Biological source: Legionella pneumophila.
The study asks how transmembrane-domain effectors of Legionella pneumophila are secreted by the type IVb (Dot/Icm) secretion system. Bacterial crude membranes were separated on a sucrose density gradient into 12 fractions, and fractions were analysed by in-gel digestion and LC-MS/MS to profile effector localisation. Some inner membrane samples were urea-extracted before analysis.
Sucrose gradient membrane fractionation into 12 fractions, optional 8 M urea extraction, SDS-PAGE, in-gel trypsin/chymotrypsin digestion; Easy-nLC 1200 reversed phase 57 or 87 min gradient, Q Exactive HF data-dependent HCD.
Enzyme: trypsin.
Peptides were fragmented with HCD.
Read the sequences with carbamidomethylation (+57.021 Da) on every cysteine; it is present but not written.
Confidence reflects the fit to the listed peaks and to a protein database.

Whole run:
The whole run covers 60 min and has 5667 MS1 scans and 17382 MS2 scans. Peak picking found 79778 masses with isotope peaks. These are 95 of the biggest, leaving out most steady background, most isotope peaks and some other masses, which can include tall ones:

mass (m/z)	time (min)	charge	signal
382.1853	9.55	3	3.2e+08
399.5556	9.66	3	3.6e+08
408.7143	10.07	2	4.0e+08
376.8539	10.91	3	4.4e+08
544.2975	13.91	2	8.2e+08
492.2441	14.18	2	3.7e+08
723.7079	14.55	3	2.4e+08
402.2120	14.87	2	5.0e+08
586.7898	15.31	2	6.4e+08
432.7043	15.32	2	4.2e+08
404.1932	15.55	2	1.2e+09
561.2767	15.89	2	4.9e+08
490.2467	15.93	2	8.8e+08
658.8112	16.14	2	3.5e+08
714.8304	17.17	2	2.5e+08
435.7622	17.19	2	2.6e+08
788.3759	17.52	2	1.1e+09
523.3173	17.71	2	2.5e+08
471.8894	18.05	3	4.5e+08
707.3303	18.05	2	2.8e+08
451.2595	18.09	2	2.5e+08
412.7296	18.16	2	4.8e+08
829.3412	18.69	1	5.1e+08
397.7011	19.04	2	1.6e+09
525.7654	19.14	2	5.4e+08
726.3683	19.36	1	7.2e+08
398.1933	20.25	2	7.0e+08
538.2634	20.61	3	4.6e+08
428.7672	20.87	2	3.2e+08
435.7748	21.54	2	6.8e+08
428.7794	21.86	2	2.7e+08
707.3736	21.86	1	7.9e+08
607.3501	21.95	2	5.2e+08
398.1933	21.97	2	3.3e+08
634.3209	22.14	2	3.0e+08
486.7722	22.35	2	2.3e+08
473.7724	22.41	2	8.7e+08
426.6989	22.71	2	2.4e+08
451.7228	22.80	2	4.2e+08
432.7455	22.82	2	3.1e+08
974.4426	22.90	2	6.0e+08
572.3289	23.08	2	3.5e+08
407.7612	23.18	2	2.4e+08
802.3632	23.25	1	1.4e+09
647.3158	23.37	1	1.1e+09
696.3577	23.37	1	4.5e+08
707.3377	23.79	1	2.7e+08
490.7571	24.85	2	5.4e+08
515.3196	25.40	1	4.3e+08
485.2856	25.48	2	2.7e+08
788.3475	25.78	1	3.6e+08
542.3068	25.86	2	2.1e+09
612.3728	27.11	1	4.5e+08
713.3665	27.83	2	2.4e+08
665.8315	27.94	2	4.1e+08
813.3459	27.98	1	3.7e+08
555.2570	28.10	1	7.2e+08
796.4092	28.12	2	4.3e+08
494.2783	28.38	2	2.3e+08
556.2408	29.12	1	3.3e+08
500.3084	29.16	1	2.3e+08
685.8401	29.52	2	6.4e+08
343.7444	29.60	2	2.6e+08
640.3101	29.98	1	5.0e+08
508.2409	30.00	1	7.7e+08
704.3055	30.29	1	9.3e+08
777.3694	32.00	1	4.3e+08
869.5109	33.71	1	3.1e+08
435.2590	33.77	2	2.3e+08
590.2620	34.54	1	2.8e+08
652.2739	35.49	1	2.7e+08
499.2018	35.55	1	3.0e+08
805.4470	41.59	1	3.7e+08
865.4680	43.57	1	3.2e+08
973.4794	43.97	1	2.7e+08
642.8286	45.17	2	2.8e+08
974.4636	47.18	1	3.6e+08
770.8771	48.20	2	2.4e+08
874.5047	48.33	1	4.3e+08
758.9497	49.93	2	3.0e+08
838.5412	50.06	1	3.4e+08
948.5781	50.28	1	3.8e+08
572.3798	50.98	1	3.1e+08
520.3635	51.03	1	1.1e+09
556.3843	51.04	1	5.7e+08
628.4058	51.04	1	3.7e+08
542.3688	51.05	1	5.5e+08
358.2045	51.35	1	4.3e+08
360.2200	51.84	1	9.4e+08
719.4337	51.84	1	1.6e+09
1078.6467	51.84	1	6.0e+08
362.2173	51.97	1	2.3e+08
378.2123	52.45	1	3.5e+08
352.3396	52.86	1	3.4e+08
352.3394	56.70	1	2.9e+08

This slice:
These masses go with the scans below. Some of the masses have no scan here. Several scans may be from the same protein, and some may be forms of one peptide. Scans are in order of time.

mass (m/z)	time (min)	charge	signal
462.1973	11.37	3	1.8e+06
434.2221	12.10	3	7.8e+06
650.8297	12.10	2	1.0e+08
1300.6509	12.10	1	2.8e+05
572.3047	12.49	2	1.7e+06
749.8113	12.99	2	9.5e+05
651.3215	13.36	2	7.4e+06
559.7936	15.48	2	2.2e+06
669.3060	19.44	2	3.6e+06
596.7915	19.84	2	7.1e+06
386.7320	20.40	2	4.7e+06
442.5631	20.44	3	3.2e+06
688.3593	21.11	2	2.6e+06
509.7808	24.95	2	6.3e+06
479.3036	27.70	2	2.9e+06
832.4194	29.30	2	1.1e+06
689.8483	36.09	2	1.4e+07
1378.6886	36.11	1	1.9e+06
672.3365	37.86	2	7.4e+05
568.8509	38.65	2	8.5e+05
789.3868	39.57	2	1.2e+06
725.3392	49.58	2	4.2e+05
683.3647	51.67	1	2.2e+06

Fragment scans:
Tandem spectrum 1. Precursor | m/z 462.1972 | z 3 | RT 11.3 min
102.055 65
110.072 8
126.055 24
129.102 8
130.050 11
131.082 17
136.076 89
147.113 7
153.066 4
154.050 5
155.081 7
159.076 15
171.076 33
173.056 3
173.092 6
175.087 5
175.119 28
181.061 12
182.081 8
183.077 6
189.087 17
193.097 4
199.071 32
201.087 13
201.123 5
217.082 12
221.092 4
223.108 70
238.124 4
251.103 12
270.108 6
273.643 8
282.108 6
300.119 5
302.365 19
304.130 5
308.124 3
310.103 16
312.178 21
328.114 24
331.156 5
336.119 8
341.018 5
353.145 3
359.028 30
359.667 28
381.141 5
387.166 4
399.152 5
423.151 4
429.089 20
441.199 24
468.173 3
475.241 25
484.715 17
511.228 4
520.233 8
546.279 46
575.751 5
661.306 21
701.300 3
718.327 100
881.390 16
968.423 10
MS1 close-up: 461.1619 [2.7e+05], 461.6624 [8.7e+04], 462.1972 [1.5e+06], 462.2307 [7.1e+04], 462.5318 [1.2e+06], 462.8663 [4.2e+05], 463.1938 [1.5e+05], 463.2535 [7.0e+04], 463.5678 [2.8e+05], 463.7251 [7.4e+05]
Fragment ions: 175.119 [y1], 312.178 [y2], 475.241 [y3], 238.124 [y3^2], 546.279 [y4], 273.643 [y4^2], 661.306 [y5], 331.156 [y5^2], 718.327 [y6], 359.667 [y6^2], 881.390 [y7], 441.199 [y7^2], 968.423 [y8], 484.715 [y8^2], 520.233 [y9^2], 217.082 [b2], 701.300 [y6-NH3], 511.228 [y9-H2O^2], 575.751 [y10-H2O^2], 199.071 [b2-H2O], 328.114 [b3-H2O], 399.152 [b4-H2O], 102.055 [a1], 189.087 [a2], 131.082 [internal-AS-CO], 159.076 [internal-AS], 173.056 [internal-GD], 173.092 [internal-EA-CO], 183.077 [internal-EA-H2O], 193.097 [internal-YG-CO], 201.087 [internal-EA], 221.092 [internal-YG], 223.108 [internal-SY-CO], 251.103 [internal-SY], 308.124 [internal-SYG], 336.119 [internal-YGD], 423.151 [internal-SYGD], 110.072 [H immonium], 136.076 [Y immonium]
Matches:
- ESEASYGDAYHR, probability 99%
From: NAD-dependent ubiquitin ligase (JBJ86_15575, A0AAN5PKN9)

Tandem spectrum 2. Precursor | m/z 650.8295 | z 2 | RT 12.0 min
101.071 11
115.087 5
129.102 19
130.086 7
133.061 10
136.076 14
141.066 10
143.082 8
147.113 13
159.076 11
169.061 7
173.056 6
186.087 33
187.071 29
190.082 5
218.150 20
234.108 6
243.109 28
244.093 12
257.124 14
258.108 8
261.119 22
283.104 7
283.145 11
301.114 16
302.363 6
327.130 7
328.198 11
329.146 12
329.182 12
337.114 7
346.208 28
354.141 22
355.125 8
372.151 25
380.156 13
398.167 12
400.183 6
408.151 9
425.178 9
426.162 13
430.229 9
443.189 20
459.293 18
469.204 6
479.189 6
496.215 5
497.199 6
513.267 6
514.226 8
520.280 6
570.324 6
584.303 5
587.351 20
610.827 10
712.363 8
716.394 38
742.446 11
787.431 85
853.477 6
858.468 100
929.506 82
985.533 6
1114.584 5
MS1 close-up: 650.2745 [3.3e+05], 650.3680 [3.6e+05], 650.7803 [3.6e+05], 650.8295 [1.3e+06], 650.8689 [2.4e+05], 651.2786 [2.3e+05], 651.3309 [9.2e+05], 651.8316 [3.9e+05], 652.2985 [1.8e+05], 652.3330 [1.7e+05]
Fragment ions: 147.113 [y1], 218.150 [y2], 346.208 [y3], 459.293 [y4], 587.351 [y5], 716.394 [y6], 787.431 [y7], 858.468 [y8], 929.506 [y9], 1114.584 [y11], 187.071 [b2], 244.093 [b3], 372.151 [b4], 443.189 [b5], 514.226 [b6], 129.102 [y1-H2O], 130.086 [y1-NH3], 328.198 [y3-H2O], 329.182 [y3-NH3], 570.324 [y5-NH3], 520.280 [y10-H2O^2], 169.061 [b2-H2O], 354.141 [b4-H2O], 355.125 [b4-NH3], 425.178 [b5-H2O], 426.162 [b5-NH3], 496.215 [b6-H2O], 497.199 [b6-NH3], 159.076 [a2], 115.087 [internal-AA-CO], 143.082 [internal-AA], 173.056 [internal-DG], 186.087 [internal-GQ], 257.124 [internal-GQA], 258.108 [internal-EQ], 301.114 [internal-DGQ], 329.146 [internal-AEQ], 400.183 [internal-AAEQ], 101.071 [Q immonium]
Matches:
- ADGQAAAEQIQAK, probability 99%
From: Protein HflC (hflC, A0A2S6FBK2)

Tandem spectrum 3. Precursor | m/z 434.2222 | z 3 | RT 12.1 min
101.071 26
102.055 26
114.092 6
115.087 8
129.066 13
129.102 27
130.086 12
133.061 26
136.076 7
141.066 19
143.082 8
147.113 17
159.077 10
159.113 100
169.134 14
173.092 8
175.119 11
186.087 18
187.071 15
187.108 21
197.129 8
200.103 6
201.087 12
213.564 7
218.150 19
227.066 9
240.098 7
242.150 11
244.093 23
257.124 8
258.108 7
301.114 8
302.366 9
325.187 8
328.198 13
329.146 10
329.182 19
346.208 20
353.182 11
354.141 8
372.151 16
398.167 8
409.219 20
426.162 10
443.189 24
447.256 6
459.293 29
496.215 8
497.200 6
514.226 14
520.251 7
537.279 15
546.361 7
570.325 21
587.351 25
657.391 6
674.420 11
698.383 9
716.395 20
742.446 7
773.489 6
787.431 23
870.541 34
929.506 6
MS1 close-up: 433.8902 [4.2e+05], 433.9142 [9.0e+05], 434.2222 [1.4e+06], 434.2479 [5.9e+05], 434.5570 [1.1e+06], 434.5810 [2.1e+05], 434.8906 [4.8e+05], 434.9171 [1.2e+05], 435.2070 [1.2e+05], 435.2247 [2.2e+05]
The same neutral mass as scan 2, in a different charge state and at about the same time. Shared peaks include scan 2's y1, y2, y3, y4, y5, y6, y7 and y9.
Fragment ions: 147.113 [y1], 218.150 [y2], 346.208 [y3], 459.293 [y4], 587.351 [y5], 716.395 [y6], 787.431 [y7], 929.506 [y9], 187.071 [b2], 244.093 [b3], 372.151 [b4], 443.189 [b5], 514.226 [b6], 129.102 [y1-H2O], 130.086 [y1-NH3], 328.198 [y3-H2O], 329.182 [y3-NH3], 570.325 [y5-NH3], 698.383 [y6-H2O], 354.141 [b4-H2O], 426.162 [b5-NH3], 496.215 [b6-H2O], 497.200 [b6-NH3], 159.077 [a2], 257.124 [internal-GQA], 301.114 [internal-DGQ], 329.146 [internal-AEQ], 101.071 [Q immonium], 102.055 [E immonium]
Matches:
- ADGQAAAEQIQAK, probability 99%
From: Protein HflC (hflC, A0A2S6FBK2)

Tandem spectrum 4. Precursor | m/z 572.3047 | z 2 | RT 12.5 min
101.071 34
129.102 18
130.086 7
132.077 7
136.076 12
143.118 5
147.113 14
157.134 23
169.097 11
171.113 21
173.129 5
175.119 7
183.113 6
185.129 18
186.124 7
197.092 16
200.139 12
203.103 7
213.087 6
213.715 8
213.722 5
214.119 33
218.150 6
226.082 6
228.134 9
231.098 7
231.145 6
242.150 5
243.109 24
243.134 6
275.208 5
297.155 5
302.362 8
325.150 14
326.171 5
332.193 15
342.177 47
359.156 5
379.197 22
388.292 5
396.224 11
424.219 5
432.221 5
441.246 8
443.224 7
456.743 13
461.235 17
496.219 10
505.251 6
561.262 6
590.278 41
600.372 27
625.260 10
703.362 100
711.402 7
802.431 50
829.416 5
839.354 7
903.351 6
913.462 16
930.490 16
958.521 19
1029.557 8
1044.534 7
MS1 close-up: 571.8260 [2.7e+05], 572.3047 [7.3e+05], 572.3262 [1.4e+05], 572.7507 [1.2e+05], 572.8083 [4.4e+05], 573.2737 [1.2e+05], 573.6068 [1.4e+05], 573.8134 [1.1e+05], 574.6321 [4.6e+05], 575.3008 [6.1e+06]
Fragment ions: 147.113 [y1], 218.150 [y2], 332.193 [y3], 461.235 [y4], 590.278 [y5], 703.362 [y6], 802.431 [y7], 930.490 [y8], 1044.534 [y9], 214.119 [b2], 342.177 [b3], 441.246 [b4], 129.102 [y1-H2O], 130.086 [y1-NH3], 200.139 [y2-H2O], 443.224 [y4-H2O], 913.462 [y8-NH3], 456.743 [y8-H2O^2], 197.092 [b2-NH3], 325.150 [b3-NH3], 424.219 [b4-NH3], 186.124 [a2], 228.134 [internal-QV], 243.109 [internal-NQ], 243.134 [internal-IE], 101.071 [Q immonium]
Matches:
- VNQVIEENAK, probability 99%
From: 2,3,4,5-tetrahydropyridine-2,6-carboxylate N-succinyltransferase (NCTC12000_02366, A0A378KF00)

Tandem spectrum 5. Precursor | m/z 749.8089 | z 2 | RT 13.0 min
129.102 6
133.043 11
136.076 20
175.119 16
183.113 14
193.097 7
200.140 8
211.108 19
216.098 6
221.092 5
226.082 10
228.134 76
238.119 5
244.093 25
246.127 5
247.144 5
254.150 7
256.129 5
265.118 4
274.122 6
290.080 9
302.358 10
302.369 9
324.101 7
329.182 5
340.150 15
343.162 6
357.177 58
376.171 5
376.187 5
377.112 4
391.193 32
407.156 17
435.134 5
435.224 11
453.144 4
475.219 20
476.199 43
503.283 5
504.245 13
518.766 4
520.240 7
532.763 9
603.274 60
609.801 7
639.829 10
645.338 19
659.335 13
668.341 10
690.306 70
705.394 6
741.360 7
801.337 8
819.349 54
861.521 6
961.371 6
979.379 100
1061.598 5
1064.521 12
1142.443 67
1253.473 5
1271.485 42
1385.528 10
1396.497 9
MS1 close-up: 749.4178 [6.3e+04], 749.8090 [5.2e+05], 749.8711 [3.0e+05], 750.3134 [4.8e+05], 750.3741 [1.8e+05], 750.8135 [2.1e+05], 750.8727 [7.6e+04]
Fragment ions: 175.119 [y1], 391.193 [y3], 603.274 [y5], 690.306 [y6], 819.349 [y7], 979.379 [y8], 1142.443 [y9], 1271.485 [y10], 1385.528 [y11], 228.134 [b2], 357.177 [b3], 520.240 [b4], 801.337 [y7-H2O], 961.371 [y8-H2O], 1253.473 [y10-H2O], 211.108 [b2-NH3], 340.150 [b3-NH3], 200.140 [a2], 329.182 [a3], 216.098 [internal-NE-CO], 226.082 [internal-NE-H2O], 244.093 [internal-NE], 290.080 [internal-CE], 324.101 [internal-YC], 377.112 [internal-CES], 407.156 [internal-NEY], 435.134 [internal-EYC-H2O], 453.144 [internal-EYC], 133.043 [C(cam) immonium], 136.076 [Y immonium]
Matches:
- INEYCESPDSER, probability 99%
From: Metal-dependent hydrolase (JBJ86_13465, A0AAN5T289)

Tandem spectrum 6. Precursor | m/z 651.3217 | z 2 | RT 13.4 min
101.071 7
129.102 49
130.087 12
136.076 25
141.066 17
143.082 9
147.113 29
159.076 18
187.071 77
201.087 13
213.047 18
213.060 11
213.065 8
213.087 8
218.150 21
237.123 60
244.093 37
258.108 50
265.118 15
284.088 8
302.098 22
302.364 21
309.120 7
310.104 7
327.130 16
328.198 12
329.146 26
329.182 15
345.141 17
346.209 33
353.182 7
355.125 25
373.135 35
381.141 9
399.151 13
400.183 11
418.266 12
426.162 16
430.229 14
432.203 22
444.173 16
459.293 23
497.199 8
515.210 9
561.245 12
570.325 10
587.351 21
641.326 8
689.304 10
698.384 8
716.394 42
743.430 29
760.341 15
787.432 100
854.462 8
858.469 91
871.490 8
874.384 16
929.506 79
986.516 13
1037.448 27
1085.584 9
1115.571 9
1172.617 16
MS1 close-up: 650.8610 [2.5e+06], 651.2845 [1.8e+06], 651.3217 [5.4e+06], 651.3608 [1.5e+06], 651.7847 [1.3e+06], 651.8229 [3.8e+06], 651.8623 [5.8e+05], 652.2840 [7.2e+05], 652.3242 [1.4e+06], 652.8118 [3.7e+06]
Against scan 3, the neutral mass is about 0.98 Da heavier. Shared peaks include scan 3's y1, y2, y3, y4, y5, y6, y7 and y9. Moved by the same mass: scan 3's b4 to 373.135, b5 to 444.173, b6 to 515.210.
Fragment ions: 147.113 [y1], 218.150 [y2], 346.209 [y3], 459.293 [y4], 587.351 [y5], 716.394 [y6], 787.432 [y7], 858.469 [y8], 929.506 [y9], 1115.571 [y11], 187.071 [b2], 244.093 [b3], 373.135 [b4], 444.173 [b5], 515.210 [b6], 129.102 [y1-H2O], 130.087 [y1-NH3], 328.198 [y3-H2O], 329.182 [y3-NH3], 570.325 [y5-NH3], 698.384 [y6-H2O], 355.125 [b4-H2O], 426.162 [b5-H2O], 497.199 [b6-H2O], 159.076 [a2], 345.141 [a4], 143.082 [internal-AA], 201.087 [internal-Q(deam)A], 258.108 [internal-EQ], 302.098 [internal-DGQ(deam)], 329.146 [internal-AEQ], 400.183 [internal-AAEQ], 101.071 [Q immonium]
Matches:
- ADGQ(deam)AAAEQIQAK, probability 99%
From: Protein HflC (hflC, A0A2S6FBK2)

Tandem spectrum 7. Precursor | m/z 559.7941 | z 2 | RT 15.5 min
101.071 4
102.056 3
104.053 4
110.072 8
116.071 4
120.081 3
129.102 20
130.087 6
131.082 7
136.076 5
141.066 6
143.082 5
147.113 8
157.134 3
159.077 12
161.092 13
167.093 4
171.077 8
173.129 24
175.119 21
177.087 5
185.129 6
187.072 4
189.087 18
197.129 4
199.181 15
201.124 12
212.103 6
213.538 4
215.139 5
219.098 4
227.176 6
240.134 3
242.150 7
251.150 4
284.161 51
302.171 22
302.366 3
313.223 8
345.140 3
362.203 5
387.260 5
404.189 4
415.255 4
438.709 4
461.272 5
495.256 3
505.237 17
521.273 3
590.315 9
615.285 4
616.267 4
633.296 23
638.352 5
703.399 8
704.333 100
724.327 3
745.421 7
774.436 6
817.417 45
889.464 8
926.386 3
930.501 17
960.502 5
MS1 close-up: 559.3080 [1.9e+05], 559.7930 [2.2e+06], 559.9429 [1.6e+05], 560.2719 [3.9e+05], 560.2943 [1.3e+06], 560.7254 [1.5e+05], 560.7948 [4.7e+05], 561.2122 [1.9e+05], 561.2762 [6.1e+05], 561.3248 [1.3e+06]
Fragment ions: 175.119 [y1], 404.189 [y3], 505.237 [y4], 633.296 [y5], 704.333 [y6], 817.417 [y7], 930.501 [y8], 189.087 [b2], 302.171 [b3], 415.255 [b4], 615.285 [y5-H2O], 616.267 [y5-NH3], 171.077 [b2-H2O], 284.161 [b3-H2O], 161.092 [a2], 387.260 [a4], 157.134 [internal-IA-CO], 173.129 [internal-SL-CO], 185.129 [internal-IA], 199.181 [internal-LI-CO], 201.124 [internal-SL], 227.176 [internal-LI], 101.071 [Q immonium]
Matches:
- TSLIAQTNDR, probability 99%
From: Phosphocholine hydrolase Lem3 (lem3, Q5ZXN5)

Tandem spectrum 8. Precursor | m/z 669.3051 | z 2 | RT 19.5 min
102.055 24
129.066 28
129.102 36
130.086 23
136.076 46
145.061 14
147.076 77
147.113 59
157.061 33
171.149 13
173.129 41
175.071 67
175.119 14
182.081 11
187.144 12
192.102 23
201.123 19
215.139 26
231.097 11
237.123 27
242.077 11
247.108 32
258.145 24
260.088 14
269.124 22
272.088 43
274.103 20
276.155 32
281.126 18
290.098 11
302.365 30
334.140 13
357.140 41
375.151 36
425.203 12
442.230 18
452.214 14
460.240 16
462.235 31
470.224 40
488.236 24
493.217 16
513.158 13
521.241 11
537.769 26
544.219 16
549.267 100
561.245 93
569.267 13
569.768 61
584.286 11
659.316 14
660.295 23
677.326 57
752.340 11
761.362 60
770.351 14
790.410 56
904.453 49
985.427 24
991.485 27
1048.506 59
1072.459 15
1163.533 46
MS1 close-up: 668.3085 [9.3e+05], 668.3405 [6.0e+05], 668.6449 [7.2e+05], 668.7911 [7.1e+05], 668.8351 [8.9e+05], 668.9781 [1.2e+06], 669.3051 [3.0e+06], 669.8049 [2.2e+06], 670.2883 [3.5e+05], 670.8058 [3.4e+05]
Fragment ions: 147.113 [y1], 276.155 [y2], 462.235 [y3], 549.267 [y4], 677.326 [y5], 790.410 [y6], 904.453 [y7], 991.485 [y8], 1048.506 [y9], 1163.533 [y10], 175.071 [b2], 290.098 [b3], 129.102 [y1-H2O], 130.086 [y1-NH3], 258.145 [y2-H2O], 659.316 [y5-H2O], 157.061 [b2-H2O], 272.088 [b3-H2O], 147.076 [a2], 660.295 [p-H2O^2], 145.061 [internal-GS], 242.077 [internal-SDG-H2O], 260.088 [internal-SDG], 102.055 [E immonium]
Matches:
- SSDGSNIQSWEK, probability 50%
- SSDGSNLQSWEK, probability 50%
Leucine and isoleucine cannot be told apart here.
From: Dot/Icm secretion system protein IcmQ (icmQ, A0A2S6F5U3)

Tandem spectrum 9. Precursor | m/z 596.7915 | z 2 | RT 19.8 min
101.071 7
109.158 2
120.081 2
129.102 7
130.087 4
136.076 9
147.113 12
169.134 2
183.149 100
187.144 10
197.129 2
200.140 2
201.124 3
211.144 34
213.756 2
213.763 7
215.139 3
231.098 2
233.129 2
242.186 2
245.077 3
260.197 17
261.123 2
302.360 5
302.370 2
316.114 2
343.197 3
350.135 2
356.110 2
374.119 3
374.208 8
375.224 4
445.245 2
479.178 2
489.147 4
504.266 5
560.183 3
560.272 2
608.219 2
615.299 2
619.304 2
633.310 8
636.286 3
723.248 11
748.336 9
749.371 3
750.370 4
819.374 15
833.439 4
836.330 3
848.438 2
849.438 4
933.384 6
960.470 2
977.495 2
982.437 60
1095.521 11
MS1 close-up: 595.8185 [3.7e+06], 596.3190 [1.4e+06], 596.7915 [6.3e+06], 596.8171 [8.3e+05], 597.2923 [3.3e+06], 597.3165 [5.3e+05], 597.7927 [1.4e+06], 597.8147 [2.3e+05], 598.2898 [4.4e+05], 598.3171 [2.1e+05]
Fragment ions: 147.113 [y1], 260.197 [y2], 375.224 [y3], 504.266 [y4], 633.310 [y5], 748.336 [y6], 819.374 [y7], 982.437 [y8], 1095.521 [y9], 211.144 [b2], 374.208 [b3], 445.245 [b4], 560.272 [b5], 933.384 [b8], 129.102 [y1-H2O], 130.087 [y1-NH3], 242.186 [y2-H2O], 615.299 [y5-H2O], 183.149 [a2], 245.077 [internal-DE], 316.114 [internal-ADE], 350.135 [internal-YAD], 356.110 [internal-DEE-H2O], 374.119 [internal-DEE], 479.178 [internal-YADE], 489.147 [internal-DEED], 136.076 [Y immonium]
Matches:
- PIYADEEDIK, probability 99%
From: Dot/Icm secretion system protein IcmQ (icmQ, A0A2S6F5U3)

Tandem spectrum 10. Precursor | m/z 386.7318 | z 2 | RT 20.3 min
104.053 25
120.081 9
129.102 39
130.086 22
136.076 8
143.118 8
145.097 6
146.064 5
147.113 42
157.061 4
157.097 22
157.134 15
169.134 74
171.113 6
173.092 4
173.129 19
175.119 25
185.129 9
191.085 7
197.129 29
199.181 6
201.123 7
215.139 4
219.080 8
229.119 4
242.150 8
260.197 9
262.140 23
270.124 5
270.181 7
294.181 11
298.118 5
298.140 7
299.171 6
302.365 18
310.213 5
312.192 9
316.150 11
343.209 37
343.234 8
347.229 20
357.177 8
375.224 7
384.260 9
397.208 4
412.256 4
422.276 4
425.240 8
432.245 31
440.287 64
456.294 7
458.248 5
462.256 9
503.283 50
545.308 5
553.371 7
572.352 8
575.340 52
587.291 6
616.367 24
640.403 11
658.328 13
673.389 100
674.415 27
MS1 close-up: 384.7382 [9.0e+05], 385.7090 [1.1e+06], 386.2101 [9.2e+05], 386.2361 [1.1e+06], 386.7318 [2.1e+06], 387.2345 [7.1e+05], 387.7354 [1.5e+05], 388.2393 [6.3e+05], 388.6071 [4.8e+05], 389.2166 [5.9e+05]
Fragment ions: -
Matches: not identified

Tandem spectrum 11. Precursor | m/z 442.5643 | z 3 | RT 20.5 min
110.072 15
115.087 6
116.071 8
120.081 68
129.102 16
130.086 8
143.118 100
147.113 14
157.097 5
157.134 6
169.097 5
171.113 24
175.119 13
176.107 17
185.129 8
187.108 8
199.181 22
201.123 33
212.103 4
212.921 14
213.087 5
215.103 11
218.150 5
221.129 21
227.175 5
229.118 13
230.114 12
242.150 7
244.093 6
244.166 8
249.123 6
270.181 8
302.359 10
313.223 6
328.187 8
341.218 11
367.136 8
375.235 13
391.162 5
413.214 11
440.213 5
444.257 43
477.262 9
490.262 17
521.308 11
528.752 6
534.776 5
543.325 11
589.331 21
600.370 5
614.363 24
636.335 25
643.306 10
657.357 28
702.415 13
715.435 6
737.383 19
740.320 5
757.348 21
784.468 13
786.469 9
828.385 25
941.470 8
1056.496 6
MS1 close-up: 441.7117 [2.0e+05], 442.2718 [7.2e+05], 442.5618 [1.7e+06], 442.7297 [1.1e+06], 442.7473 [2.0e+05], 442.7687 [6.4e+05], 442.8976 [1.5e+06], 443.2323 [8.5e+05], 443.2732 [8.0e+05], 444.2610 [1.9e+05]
Fragment ions: 147.113 [y1], 413.214 [y3], 643.306 [y5], 757.348 [y6], 828.385 [y7], 941.470 [y8], 1056.496 [y9], 528.752 [y9^2], 171.113 [b2], 270.181 [b3], 129.102 [y1-H2O], 130.086 [y1-NH3], 740.320 [y6-NH3], 143.118 [a2], 328.187 [internal-LVD], 110.072 [H immonium]
Matches:
- GLVDLANTEHEK, probability 99%
From: Probable fructose-bisphosphate aldolase class 1 (fda, A0A378KD26)

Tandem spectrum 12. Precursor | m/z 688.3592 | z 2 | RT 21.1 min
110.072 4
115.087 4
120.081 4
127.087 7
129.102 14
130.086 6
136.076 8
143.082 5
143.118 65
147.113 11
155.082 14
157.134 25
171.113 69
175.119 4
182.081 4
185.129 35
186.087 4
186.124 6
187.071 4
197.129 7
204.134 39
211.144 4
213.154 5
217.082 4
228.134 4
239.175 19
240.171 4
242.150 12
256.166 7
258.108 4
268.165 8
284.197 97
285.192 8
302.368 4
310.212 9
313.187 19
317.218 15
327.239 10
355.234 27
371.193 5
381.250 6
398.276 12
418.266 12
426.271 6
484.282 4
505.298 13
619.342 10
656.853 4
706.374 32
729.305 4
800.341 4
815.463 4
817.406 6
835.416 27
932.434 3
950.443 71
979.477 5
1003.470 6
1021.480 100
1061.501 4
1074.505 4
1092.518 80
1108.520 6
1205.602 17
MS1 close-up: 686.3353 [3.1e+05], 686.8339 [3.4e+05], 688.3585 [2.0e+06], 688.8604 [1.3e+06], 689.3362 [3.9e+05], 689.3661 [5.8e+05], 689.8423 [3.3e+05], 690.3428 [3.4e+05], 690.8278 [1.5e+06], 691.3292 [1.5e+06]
Fragment ions: 147.113 [y1], 204.134 [y2], 317.218 [y3], 418.266 [y4], 505.298 [y5], 619.342 [y6], 706.374 [y7], 835.416 [y8], 950.443 [y9], 1021.480 [y10], 1092.518 [y11], 1205.602 [y12], 171.113 [b2], 284.197 [b3], 355.234 [b4], 426.271 [b5], 129.102 [y1-H2O], 130.086 [y1-NH3], 186.124 [y2-H2O], 817.406 [y8-H2O], 932.434 [y9-H2O], 1003.470 [y10-H2O], 1074.505 [y11-H2O], 143.118 [a2], 327.239 [a4], 398.276 [a5], 115.087 [internal-AA-CO], 143.082 [internal-AA], 157.134 [internal-LA-CO], 185.129 [internal-LA], 187.071 [internal-AD], 217.082 [internal-ES], 256.166 [internal-LAA], 258.108 [internal-AAD], 371.193 [internal-LAAD]
Matches:
- GILAADESNSTIGK, probability 99%
From: Probable fructose-bisphosphate aldolase class 1 (fda, A0A378KD26)

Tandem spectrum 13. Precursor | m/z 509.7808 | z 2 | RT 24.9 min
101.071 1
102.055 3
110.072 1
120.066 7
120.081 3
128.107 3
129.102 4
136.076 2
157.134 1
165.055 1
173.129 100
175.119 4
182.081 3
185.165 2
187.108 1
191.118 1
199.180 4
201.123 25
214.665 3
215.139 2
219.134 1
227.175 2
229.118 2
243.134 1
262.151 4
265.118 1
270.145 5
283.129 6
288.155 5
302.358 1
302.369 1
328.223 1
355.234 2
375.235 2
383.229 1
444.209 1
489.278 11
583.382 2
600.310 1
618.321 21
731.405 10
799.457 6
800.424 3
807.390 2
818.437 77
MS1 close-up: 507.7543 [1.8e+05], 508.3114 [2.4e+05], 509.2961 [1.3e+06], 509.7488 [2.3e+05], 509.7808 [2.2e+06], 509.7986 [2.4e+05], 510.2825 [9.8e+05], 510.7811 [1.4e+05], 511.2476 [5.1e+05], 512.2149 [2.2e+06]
Fragment ions: 175.119 [y1], 262.151 [y2], 375.235 [y3], 489.278 [y4], 618.321 [y5], 731.405 [y6], 818.437 [y7], 201.123 [b2], 288.155 [b3], 600.310 [y5-H2O], 800.424 [y7-H2O], 270.145 [b3-H2O], 383.229 [b4-H2O], 173.129 [a2], 215.139 [internal-LE-CO], 243.134 [internal-LE], 444.209 [internal-SLEN], 102.055 [E immonium]
Matches:
- SISLENISR, probability 99%
From: Dot/Icm secretion system protein IcmQ (icmQ, A0A2S6F5U3)

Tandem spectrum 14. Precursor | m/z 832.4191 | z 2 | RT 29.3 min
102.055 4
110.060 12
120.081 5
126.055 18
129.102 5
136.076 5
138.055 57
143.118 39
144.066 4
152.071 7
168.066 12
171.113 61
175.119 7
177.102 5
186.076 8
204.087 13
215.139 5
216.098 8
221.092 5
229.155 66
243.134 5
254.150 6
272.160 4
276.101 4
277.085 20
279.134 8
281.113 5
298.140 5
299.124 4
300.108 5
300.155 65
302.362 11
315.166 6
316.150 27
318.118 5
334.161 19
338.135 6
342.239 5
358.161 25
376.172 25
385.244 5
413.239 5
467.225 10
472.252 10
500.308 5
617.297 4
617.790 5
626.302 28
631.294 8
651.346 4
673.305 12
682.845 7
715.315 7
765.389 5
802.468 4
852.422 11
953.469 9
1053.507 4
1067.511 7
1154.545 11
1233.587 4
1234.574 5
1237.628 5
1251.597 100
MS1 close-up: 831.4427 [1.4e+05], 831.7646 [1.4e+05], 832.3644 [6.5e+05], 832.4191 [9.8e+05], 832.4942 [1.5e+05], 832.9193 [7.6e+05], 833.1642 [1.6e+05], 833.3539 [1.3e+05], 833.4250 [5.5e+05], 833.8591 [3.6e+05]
Fragment ions: 175.119 [y1], 467.225 [y3], 651.346 [y5], 765.389 [y6], 852.422 [y7], 953.469 [y8], 1067.511 [y9], 1154.545 [y10], 1251.597 [y11], 626.302 [y11^2], 682.845 [y12^2], 171.113 [b2], 300.155 [b3], 413.239 [b4], 1233.587 [y11-H2O], 1234.574 [y11-NH3], 617.297 [y11-H2O^2], 617.790 [y11-NH3^2], 143.118 [a2], 272.160 [a3], 385.244 [a4], 215.139 [internal-IE-CO], 216.098 [internal-NT], 243.134 [internal-IE], 102.055 [E immonium], 136.076 [Y immonium]
Matches:
- GIELPSNTSNAIYQ(deam)R, probability 98%
From: Protein HflC (hflC, A0A2S6FBK2)

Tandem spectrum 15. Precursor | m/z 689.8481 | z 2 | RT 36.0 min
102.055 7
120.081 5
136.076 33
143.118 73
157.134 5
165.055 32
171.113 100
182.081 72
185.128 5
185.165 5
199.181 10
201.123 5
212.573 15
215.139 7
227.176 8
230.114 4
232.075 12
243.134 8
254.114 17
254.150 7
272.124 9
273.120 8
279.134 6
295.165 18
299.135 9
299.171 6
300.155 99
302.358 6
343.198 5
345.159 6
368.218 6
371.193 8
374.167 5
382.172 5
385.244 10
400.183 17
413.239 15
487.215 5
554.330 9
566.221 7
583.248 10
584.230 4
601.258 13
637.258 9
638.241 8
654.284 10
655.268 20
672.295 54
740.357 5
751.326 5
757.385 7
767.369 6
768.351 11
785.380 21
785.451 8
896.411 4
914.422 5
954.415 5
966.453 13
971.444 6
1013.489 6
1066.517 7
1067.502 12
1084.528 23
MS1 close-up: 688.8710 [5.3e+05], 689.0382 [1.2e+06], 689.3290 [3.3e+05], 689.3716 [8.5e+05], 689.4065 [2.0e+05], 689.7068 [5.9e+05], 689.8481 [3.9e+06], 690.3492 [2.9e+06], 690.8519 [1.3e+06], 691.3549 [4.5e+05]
Relative to scan 14, the neutral mass is about 285.14 Da lighter. The peaks in common include scan 14's b2, b3 and b4. Shifted by that mass: scan 14's y3 to 182.081 (y1 here), y11 to 966.453 (y9 here).
Fragment ions: 182.081 [y1], 295.165 [y2], 966.453 [y9], 171.113 [b2], 300.155 [b3], 413.239 [b4], 1013.489 [b10], 1084.528 [b11], 1066.517 [b11-H2O], 1067.502 [b11-NH3], 143.118 [a2], 385.244 [a4], 157.134 [internal-AI-CO], 185.128 [internal-AI], 215.139 [internal-IE-CO], 243.134 [internal-IE], 273.120 [internal-SNA], 299.135 [internal-PSN], 299.171 [internal-NAI], 374.167 [internal-TSNA], 400.183 [internal-PSNT], 487.215 [internal-PSNTS], 601.258 [internal-PSNTSN], 102.055 [E immonium], 136.076 [Y immonium]
Matches:
- GIELPSNTSNAIY, probability 99%
From: Protein HflC (hflC, A0A2S6FBK2)

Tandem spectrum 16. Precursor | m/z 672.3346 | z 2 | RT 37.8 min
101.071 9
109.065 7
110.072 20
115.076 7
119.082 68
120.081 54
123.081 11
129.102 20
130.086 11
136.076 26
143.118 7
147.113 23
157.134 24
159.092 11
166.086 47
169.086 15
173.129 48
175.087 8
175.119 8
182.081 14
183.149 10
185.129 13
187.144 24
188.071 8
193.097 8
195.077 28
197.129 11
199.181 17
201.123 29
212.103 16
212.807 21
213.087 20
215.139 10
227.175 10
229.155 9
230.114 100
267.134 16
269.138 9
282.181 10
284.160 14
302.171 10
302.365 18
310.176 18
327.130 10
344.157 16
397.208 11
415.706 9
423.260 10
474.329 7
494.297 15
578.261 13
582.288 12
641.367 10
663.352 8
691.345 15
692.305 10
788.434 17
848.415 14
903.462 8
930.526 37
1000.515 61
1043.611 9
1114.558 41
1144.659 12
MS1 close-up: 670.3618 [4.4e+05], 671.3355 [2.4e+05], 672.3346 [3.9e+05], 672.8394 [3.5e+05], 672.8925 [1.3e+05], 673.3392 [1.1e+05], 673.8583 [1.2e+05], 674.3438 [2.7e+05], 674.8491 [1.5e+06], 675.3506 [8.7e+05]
Fragment ions: 147.113 [y1], 310.176 [y2], 423.260 [y3], 494.297 [y4], 641.367 [y5], 788.434 [y6], 903.462 [y7], 1000.515 [y8], 1114.558 [y9], 230.114 [b2], 344.157 [b3], 129.102 [y1-H2O], 130.086 [y1-NH3], 212.103 [b2-H2O], 213.087 [b2-NH3], 327.130 [b3-NH3], 578.261 [internal-PDFFA], 691.345 [internal-PDFFAL], 101.071 [Q immonium], 120.081 [F immonium], 136.076 [Y immonium]
Matches:
- TQNPDFFALYK, probability 99%
From: Protein HflC (hflC, A0A2S6FBK2)

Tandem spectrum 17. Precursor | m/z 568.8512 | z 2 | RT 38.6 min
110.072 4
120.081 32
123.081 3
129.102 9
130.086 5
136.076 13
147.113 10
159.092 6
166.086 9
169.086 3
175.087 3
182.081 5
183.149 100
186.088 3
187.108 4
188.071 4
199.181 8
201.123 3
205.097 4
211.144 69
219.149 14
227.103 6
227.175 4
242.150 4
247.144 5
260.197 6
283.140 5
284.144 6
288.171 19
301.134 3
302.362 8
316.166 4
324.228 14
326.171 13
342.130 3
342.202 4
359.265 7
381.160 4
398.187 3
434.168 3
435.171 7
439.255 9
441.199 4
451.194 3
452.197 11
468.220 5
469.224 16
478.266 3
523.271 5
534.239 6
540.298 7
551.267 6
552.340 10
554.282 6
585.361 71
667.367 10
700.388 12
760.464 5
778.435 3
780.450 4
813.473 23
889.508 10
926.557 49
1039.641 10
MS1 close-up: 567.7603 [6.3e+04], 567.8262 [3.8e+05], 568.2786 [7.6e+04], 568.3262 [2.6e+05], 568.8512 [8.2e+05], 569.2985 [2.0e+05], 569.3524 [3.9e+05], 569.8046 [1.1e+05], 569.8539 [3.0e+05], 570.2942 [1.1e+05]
Fragment ions: 147.113 [y1], 260.197 [y2], 359.265 [y3], 585.361 [y5], 700.388 [y6], 813.473 [y7], 926.557 [y8], 1039.641 [y9], 211.144 [b2], 324.228 [b3], 552.340 [b5], 778.435 [b7], 129.102 [y1-H2O], 130.086 [y1-NH3], 183.149 [a2], 199.181 [internal-II-CO], 227.103 [internal-PE], 227.175 [internal-II], 326.171 [internal-LDP], 342.130 [internal-DPE], 342.202 [internal-ILD], 439.255 [internal-ILDP], 441.199 [internal-DPEV]
Matches:
- PIILDPEVLK, probability 99%
From: NAD-dependent ubiquitin ligase (JBJ86_15575, A0AAN5PKN9)

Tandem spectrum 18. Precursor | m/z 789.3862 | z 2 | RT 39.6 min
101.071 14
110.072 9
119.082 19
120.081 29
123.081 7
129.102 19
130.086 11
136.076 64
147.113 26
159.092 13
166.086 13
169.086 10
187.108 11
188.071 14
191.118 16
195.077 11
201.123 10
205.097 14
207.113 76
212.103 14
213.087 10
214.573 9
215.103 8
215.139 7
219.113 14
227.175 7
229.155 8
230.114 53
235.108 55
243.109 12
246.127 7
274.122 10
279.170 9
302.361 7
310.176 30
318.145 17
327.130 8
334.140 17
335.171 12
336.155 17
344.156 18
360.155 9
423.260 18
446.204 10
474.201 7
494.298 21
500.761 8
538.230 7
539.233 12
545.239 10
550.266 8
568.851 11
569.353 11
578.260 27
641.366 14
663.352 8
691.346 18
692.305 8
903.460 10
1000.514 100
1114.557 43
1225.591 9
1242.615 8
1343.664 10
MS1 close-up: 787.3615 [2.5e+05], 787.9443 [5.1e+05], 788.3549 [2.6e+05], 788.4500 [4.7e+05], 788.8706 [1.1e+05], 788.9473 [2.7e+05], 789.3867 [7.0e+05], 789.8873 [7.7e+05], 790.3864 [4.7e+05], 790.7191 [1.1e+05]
Compared with scan 16, the neutral mass is about 234.10 Da heavier. Shared peaks include scan 16's y1, y2, y3, y4, y5, y7, y8 and y9. Moved by the same mass: scan 16's b3 to 578.260 (b5 here).
Fragment ions: 147.113 [y1], 310.176 [y2], 423.260 [y3], 494.298 [y4], 641.366 [y5], 903.460 [y7], 1000.514 [y8], 500.761 [y8^2], 1114.557 [y9], 1242.615 [y10], 1343.664 [y11], 235.108 [b2], 336.155 [b3], 578.260 [b5], 129.102 [y1-H2O], 130.086 [y1-NH3], 1225.591 [y10-NH3], 318.145 [b3-H2O], 446.204 [b4-H2O], 207.113 [a2], 191.118 [internal-FA-CO], 212.103 [internal-NP], 213.087 [internal-PD], 219.113 [internal-FA], 230.114 [internal-TQ], 243.109 [internal-QN], 327.130 [internal-NPD], 344.156 [internal-TQN], 360.155 [internal-PDF], 474.201 [internal-NPDF], 691.346 [internal-PDFFAL], 101.071 [Q immonium], 120.081 [F immonium], 136.076 [Y immonium]
Matches:
- AYTQNPDFFALYK, probability 99%
From: Protein HflC (hflC, A0A2S6FBK2)

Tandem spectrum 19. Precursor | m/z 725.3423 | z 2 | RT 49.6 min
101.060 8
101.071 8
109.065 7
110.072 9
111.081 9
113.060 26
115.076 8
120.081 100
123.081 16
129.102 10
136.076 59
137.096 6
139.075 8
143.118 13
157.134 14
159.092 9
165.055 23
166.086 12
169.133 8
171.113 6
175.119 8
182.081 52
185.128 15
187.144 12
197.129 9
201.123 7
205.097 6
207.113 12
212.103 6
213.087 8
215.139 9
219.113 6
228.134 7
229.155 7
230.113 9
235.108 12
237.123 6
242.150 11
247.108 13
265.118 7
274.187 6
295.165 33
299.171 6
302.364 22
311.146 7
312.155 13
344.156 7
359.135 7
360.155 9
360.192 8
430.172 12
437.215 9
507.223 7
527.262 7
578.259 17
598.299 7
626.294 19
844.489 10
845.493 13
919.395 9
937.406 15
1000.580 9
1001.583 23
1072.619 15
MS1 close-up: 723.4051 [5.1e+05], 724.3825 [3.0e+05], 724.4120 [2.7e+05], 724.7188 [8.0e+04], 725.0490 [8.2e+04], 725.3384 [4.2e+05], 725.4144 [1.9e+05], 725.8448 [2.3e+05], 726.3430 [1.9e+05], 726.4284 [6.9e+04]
Relative to scan 18, this peptide measures about 128.09 Da lighter. Recurring here: scan 18's b2 and b5. Moved by the same mass: that scan's y3 to 295.165 (y2 here).
Fragment ions: 182.081 [y1], 295.165 [y2], 235.108 [b2], 578.259 [b5], 937.406 [b8], 919.395 [b8-H2O], 207.113 [a2], 344.156 [internal-TQN], 360.155 [internal-PDF], 507.223 [internal-YTQN], 101.071 [Q immonium], 120.081 [F immonium], 136.076 [Y immonium]
Matches:
- AYTQNPDFFALY, probability 75%
From: Protein HflC (hflC, A0A2S6FBK2), if the peptide is right

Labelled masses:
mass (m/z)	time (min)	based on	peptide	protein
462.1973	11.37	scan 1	ESEASYGDAYHR	NAD-dependent ubiquitin ligase (A0AAN5PKN9)
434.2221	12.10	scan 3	ADGQAAAEQIQAK	hflC
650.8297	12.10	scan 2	ADGQAAAEQIQAK	hflC
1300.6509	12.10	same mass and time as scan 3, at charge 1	ADGQAAAEQIQAK	hflC
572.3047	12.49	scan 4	VNQVIEENAK	2,3,4,5-tetrahydropyridine-2,6-carboxylate N-succinyltransferase (A0A378KF00)
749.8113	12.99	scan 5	INEYCESPDSER	Metal-dependent hydrolase (A0AAN5T289)
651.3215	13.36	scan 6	ADGQ(deam)AAAEQIQAK	hflC
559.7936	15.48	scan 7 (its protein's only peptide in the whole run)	TSLIAQTNDR	lem3 (rests on one peptide)
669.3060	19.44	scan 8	SSDGSNIQSWEK (I or L uncertain)	icmQ
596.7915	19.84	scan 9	PIYADEEDIK	icmQ
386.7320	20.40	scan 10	no label	-
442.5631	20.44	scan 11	GLVDLANTEHEK	fda
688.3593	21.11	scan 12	GILAADESNSTIGK	fda
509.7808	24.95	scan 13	SISLENISR	icmQ
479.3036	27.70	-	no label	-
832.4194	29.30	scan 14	GIELPSNTSNAIYQ(deam)R	hflC
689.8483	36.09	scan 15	GIELPSNTSNAIY	hflC
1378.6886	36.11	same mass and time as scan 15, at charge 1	GIELPSNTSNAIY	hflC
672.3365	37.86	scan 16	TQNPDFFALYK	hflC
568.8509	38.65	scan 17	PIILDPEVLK	NAD-dependent ubiquitin ligase (A0AAN5PKN9)
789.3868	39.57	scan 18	AYTQNPDFFALYK	hflC
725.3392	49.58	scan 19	AYTQNPDFFALY (uncertain)	hflC, if the peptide is right
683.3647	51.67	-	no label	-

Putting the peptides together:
- Scans 1 and 17: 2 peptides of NAD-dependent ubiquitin ligase (JBJ86_15575, A0AAN5PKN9). These scans cover residues 2-11 and 124-135 of its 373 residues.
- Scans 2, 3, 6, 14, 15, 16 and 18: 5 peptides of Protein HflC (hflC, A0A2S6FBK2). These scans cover residues 178-192, 206-218 and 252-264 of its 306 residues. Scan 19 may belong here too.
- Scans 8, 9 and 13: 3 peptides of Dot/Icm secretion system protein IcmQ (icmQ, A0A2S6F5U3). These scans cover residues 91-102, 115-124 and 172-180 of its 199 residues.
- Scans 11 and 12: 2 peptides of Probable fructose-bisphosphate aldolase class 1 (fda, A0A378KD26). These scans cover residues 19-32 and 101-112 of its 336 residues.